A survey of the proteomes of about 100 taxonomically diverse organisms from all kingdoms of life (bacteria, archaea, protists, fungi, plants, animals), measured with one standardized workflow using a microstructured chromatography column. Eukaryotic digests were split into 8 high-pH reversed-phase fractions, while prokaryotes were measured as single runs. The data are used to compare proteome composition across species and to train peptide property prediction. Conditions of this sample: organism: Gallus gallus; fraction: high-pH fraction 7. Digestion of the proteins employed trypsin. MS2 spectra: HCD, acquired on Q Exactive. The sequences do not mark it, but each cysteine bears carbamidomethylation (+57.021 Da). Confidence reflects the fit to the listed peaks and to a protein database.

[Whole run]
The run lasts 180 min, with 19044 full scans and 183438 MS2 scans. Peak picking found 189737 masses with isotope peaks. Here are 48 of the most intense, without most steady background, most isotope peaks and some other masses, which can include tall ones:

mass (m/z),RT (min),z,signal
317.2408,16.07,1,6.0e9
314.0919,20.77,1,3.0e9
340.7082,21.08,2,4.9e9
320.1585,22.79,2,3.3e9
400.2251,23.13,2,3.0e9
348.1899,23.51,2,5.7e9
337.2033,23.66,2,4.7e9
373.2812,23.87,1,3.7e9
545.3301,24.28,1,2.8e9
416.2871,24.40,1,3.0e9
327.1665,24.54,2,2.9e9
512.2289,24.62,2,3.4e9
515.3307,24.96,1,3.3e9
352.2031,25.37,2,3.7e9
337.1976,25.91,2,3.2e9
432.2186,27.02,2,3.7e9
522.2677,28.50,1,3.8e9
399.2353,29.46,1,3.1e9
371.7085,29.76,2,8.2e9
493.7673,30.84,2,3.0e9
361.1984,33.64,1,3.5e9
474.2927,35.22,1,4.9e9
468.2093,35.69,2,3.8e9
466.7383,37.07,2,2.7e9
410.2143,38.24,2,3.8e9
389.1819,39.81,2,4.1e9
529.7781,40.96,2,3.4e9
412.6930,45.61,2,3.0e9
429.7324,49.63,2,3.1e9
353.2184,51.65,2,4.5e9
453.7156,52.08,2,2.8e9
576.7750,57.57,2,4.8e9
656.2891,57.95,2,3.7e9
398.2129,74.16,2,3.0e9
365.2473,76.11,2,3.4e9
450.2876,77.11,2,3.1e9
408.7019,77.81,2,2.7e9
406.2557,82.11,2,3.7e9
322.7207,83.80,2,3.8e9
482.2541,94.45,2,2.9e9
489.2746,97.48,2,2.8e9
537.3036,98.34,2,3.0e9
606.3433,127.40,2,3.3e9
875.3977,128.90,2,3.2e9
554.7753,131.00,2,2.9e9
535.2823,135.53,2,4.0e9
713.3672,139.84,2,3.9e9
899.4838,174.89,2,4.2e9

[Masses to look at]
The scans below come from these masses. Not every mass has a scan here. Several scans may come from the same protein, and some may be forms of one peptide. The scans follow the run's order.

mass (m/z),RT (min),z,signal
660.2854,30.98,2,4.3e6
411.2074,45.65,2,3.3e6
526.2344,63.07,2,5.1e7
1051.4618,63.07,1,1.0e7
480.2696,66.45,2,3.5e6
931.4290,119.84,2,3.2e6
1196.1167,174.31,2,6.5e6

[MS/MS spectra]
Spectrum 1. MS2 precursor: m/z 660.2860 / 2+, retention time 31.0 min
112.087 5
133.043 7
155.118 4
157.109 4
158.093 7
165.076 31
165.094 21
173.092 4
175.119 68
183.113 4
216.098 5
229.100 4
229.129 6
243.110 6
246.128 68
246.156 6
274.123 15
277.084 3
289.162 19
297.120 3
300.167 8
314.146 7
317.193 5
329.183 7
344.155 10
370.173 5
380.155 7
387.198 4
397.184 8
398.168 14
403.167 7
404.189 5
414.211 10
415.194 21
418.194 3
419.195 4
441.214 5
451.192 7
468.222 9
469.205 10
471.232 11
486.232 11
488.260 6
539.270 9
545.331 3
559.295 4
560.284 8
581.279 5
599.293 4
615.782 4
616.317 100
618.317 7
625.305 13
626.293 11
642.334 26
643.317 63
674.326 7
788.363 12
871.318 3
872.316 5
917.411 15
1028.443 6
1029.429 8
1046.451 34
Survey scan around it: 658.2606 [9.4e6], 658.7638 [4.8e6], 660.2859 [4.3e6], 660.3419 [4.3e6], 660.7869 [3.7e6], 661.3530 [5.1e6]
Match: CIEENNGVDNR (firm, 99%)
Labelled peaks:
112.087 5 immonium R-NH3
133.043 7 a1
155.118 4 n/a
157.109 4 y1-H2O
158.093 7 y1-NH3
165.076 31 n/a
165.094 21 n/a
173.092 4 n/a
175.119 68 y1
183.113 4 n/a
216.098 5 n/a
229.100 4 n/a
229.129 6 n/a
243.110 6 n/a
246.128 68 a2
246.156 6 n/a
274.123 15 b2
277.084 3 n/a
289.162 19 y2
297.120 3 n/a
300.167 8 n/a
314.146 7 n/a
317.193 5 n/a
329.183 7 n/a
344.155 10 n/a
370.173 5 n/a
380.155 7 n/a
387.198 4 n/a
397.184 8 n/a
398.168 14 n/a
403.167 7 b3
404.189 5 y3
414.211 10 n/a
415.194 21 n/a
418.194 3 n/a
419.195 4 n/a
441.214 5 n/a
451.192 7 n/a
468.222 9 n/a
469.205 10 n/a
471.232 11 n/a
486.232 11 y4-NH3
488.260 6 n/a
539.270 9 n/a
545.331 3 n/a
559.295 4 n/a
560.284 8 y5
581.279 5 n/a
599.293 4 n/a
615.782 4 n/a
616.317 100 n/a
618.317 7 n/a
625.305 13 n/a
626.293 11 n/a
642.334 26 n/a
643.317 63 n/a
674.326 7 y6
788.363 12 y7
871.318 3 n/a
872.316 5 n/a
917.411 15 y8
1028.443 6 y9-H2O
1029.429 8 y9-NH3
1046.451 34 y9

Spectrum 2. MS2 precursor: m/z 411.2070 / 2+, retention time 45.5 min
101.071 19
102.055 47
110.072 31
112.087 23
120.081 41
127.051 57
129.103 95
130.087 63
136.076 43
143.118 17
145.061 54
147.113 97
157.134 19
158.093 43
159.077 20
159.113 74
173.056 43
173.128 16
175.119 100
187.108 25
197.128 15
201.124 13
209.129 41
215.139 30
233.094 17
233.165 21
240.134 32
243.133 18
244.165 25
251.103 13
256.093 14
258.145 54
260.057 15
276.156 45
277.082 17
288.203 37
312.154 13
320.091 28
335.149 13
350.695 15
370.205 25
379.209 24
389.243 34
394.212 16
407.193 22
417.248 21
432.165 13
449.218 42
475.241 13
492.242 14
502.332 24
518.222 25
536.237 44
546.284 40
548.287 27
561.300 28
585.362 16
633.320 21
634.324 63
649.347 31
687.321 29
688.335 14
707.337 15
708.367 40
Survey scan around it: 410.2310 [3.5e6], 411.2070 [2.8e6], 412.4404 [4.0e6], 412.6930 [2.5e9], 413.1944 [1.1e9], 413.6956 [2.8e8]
Match: GDM(+15.99)LLEK (speculative, 30%); or GDM(+15.99)LIEK (speculative, 30%); or GDM(+15.99)ILEK (speculative, 30%)
Labelled peaks for the leading candidate:
101.071 19 n/a
102.055 47 immonium E
110.072 31 n/a
112.087 23 n/a
120.081 41 n/a
127.051 57 n/a
129.103 95 y1-H2O
130.087 63 y1-NH3
136.076 43 n/a
143.118 17 n/a
145.061 54 a2
147.113 97 y1
157.134 19 n/a
158.093 43 n/a
159.077 20 n/a
159.113 74 n/a
173.056 43 b2
173.128 16 n/a
175.119 100 n/a
187.108 25 n/a
197.128 15 n/a
201.124 13 n/a
209.129 41 n/a
215.139 30 n/a
233.094 17 n/a
233.165 21 n/a
240.134 32 n/a
243.133 18 n/a
244.165 25 n/a
251.103 13 n/a
256.093 14 b3-CH4SO
258.145 54 y2-H2O
260.057 15 n/a
276.156 45 y2
277.082 17 n/a
288.203 37 n/a
312.154 13 n/a
320.091 28 b3
335.149 13 n/a
350.695 15 n/a
370.205 25 n/a
379.209 24 parent-CH4SO++
389.243 34 y3
394.212 16 n/a
407.193 22 n/a
417.248 21 n/a
432.165 13 n/a
449.218 42 n/a
475.241 13 n/a
492.242 14 n/a
502.332 24 n/a
518.222 25 n/a
536.237 44 n/a
546.284 40 n/a
548.287 27 n/a
561.300 28 n/a
585.362 16 y5-CH4SO
633.320 21 n/a
634.324 63 n/a
649.347 31 n/a
687.321 29 n/a
688.335 14 n/a
707.337 15 n/a
708.367 40 n/a

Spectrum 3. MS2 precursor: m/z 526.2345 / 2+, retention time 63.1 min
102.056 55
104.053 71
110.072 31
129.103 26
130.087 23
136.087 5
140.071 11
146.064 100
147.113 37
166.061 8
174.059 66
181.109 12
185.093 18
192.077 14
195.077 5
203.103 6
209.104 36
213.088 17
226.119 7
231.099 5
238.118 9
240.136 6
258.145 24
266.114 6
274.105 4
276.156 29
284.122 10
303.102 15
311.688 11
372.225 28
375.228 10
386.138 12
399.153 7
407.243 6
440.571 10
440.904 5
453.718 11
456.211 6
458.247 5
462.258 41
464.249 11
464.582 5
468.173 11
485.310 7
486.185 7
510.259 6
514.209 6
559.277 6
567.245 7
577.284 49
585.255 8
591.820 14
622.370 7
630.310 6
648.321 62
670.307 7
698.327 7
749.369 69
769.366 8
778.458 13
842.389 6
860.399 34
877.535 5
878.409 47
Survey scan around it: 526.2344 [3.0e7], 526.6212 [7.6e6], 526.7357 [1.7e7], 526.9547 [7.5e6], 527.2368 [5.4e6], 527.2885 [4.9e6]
Match: (+42.01)-METADSVEK (firm, 99%)
Labelled peaks:
102.056 55 immonium E
104.053 71 immonium M
110.072 31 n/a
129.103 26 y1-H2O
130.087 23 y1-NH3
136.087 5 n/a
140.071 11 n/a
146.064 100 a1
147.113 37 y1
166.061 8 n/a
174.059 66 b1
181.109 12 n/a
185.093 18 n/a
192.077 14 n/a
195.077 5 n/a
203.103 6 internal-ET-CO
209.104 36 n/a
213.088 17 internal-ET-H2O
226.119 7 n/a
231.099 5 internal-ET
238.118 9 n/a
240.136 6 n/a
258.145 24 y2-H2O
266.114 6 n/a
274.105 4 internal-ADS
276.156 29 y2
284.122 10 n/a
303.102 15 b2
311.688 11 n/a
372.225 28 n/a
375.228 10 y3
386.138 12 b3-H2O
399.153 7 n/a
407.243 6 n/a
440.571 10 n/a
440.904 5 n/a
453.718 11 n/a
456.211 6 n/a
458.247 5 n/a
462.258 41 y4
464.249 11 n/a
464.582 5 n/a
468.173 11 n/a
485.310 7 n/a
486.185 7 n/a
510.259 6 n/a
514.209 6 n/a
559.277 6 y5-H2O
567.245 7 n/a
577.284 49 y5
585.255 8 n/a
591.820 14 n/a
622.370 7 n/a
630.310 6 y6-H2O
648.321 62 y6
670.307 7 n/a
698.327 7 n/a
749.369 69 y7
769.366 8 n/a
778.458 13 n/a
842.389 6 n/a
860.399 34 y8-H2O
877.535 5 n/a
878.409 47 y8

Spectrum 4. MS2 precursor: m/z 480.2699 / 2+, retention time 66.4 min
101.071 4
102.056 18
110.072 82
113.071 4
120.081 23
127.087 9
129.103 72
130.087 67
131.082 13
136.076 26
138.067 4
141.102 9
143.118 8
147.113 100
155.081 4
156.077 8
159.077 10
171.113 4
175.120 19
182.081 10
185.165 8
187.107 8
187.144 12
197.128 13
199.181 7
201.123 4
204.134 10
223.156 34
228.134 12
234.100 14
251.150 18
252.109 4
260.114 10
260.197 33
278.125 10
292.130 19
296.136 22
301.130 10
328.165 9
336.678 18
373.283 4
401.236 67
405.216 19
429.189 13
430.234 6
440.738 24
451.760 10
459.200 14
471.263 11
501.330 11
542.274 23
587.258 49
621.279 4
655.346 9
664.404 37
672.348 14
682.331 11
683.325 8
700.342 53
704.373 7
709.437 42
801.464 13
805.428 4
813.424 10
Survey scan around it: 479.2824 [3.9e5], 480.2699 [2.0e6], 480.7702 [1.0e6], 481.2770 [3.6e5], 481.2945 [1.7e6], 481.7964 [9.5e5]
Match: unknown

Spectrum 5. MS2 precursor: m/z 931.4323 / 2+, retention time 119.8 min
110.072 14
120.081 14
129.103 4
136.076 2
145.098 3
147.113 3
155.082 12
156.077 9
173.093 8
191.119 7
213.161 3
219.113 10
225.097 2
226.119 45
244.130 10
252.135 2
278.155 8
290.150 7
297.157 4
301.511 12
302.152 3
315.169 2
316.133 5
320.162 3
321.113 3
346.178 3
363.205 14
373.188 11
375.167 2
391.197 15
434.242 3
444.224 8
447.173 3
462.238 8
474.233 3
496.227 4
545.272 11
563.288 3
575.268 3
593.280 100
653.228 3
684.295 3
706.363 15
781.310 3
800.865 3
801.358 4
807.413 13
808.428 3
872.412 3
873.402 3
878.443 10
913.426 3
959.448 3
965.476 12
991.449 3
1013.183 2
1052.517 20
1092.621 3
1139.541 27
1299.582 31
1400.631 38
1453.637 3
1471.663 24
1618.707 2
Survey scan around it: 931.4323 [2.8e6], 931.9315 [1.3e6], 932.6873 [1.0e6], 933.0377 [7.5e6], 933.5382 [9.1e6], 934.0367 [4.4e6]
Match: ATAFATCSSSATLPSMMK (firm, 99%)
Labelled peaks:
110.072 14 n/a
120.081 14 immonium F
129.103 4 y1-H2O
136.076 2 n/a
145.098 3 a2
147.113 3 y1
155.082 12 b2-H2O
156.077 9 n/a
173.093 8 b2
191.119 7 internal-AF-CO
213.161 3 n/a
219.113 10 internal-AF
225.097 2 n/a
226.119 45 b3-H2O
244.130 10 b3
252.135 2 n/a
278.155 8 y2
290.150 7 internal-AFA
297.157 4 n/a
301.511 12 n/a
302.152 3 internal-TAF-H2O
315.169 2 n/a
316.133 5 internal-PSM
320.162 3 internal-TAF
321.113 3 n/a
346.178 3 n/a
363.205 14 a4
373.188 11 b4-H2O
375.167 2 n/a
391.197 15 b4
434.242 3 a5
444.224 8 b5-H2O
447.173 3 internal-PSMM
462.238 8 b5
474.233 3 y9-H2O++
496.227 4 y4
545.272 11 b6-H2O
563.288 3 b6
575.268 3 y5-H2O
593.280 100 y5
653.228 3 n/a
684.295 3 n/a
706.363 15 y6
781.310 3 n/a
800.865 3 y15-H2O++
801.358 4 y15-NH3++
807.413 13 y7
808.428 3 n/a
872.412 3 n/a
873.402 3 n/a
878.443 10 y8
913.426 3 n/a
959.448 3 n/a
965.476 12 y9
991.449 3 n/a
1013.183 2 n/a
1052.517 20 y10
1092.621 3 n/a
1139.541 27 y11
1299.582 31 y12
1400.631 38 y13
1453.637 3 n/a
1471.663 24 y14
1618.707 2 y15

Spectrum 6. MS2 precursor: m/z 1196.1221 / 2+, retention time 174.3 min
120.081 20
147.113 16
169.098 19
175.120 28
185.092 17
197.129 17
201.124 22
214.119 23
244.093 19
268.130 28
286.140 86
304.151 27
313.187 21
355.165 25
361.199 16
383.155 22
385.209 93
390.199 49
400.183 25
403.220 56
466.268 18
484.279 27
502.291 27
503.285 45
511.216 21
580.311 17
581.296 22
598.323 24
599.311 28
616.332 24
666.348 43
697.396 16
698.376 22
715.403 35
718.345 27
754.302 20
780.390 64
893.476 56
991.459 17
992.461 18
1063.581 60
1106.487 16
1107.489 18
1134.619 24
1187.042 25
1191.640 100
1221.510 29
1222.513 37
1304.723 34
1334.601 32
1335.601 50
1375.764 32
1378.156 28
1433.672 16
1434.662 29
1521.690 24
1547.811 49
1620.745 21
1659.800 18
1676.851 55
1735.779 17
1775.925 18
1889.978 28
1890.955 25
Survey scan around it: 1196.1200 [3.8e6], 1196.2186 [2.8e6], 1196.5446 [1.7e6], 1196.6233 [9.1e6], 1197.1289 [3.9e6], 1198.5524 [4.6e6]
Match: TTTVVNVEGDALGAGILNYLNEK (firm, 99%)
Labelled peaks:
120.081 20 n/a
147.113 16 y1
169.098 19 n/a
175.120 28 n/a
185.092 17 b2-H2O
197.129 17 n/a
201.124 22 internal-TV
214.119 23 internal-VN
244.093 19 internal-NE
268.130 28 n/a
286.140 86 b3-H2O
304.151 27 b3
313.187 21 internal-VVN
355.165 25 n/a
361.199 16 n/a
383.155 22 n/a
385.209 93 b4-H2O
390.199 49 y3
400.183 25 internal-NVEG
403.220 56 b4
466.268 18 n/a
484.279 27 b5-H2O
502.291 27 b5
503.285 45 y4
511.216 21 n/a
580.311 17 n/a
581.296 22 n/a
598.323 24 b6-H2O
599.311 28 b6-NH3
616.332 24 b6
666.348 43 y5
697.396 16 b7-H2O
698.376 22 b7-NH3
715.403 35 b7
718.345 27 n/a
754.302 20 n/a
780.390 64 y6
893.476 56 y7
991.459 17 n/a
992.461 18 n/a
1063.581 60 y9
1106.487 16 n/a
1107.489 18 n/a
1134.619 24 y10
1187.042 25 n/a
1191.640 100 y11
1221.510 29 n/a
1222.513 37 n/a
1304.723 34 y12
1334.601 32 n/a
1335.601 50 n/a
1375.764 32 y13
1378.156 28 n/a
1433.672 16 n/a
1434.662 29 n/a
1521.690 24 n/a
1547.811 49 y15
1620.745 21 n/a
1659.800 18 n/a
1676.851 55 y16
1735.779 17 n/a
1775.925 18 y17
1889.978 28 y18
1890.955 25 n/a

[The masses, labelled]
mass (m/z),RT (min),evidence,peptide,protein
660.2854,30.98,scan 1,CIEENNGVDNR,SLC1A4
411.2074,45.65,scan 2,GDM(+15.99)LLEK (I or L uncertain),MED21 (or a close relative)
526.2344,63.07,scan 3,(+42.01)-METADSVEK,SLC1A4
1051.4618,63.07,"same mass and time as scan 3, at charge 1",(+42.01)-METADSVEK,SLC1A4
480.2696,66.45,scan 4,not assigned,-
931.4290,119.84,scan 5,ATAFATCSSSATLPSMMK,SLC1A4
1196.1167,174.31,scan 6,TTTVVNVEGDALGAGILNYLNEK,SLC1A4

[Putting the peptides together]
- Scans 1, 3, 5 and 6: 4 peptides of Amino acid transporter (SLC1A4, E1BRV6). These scans cover residues 1-9, 336-364 and 457-479 of its 531 residues.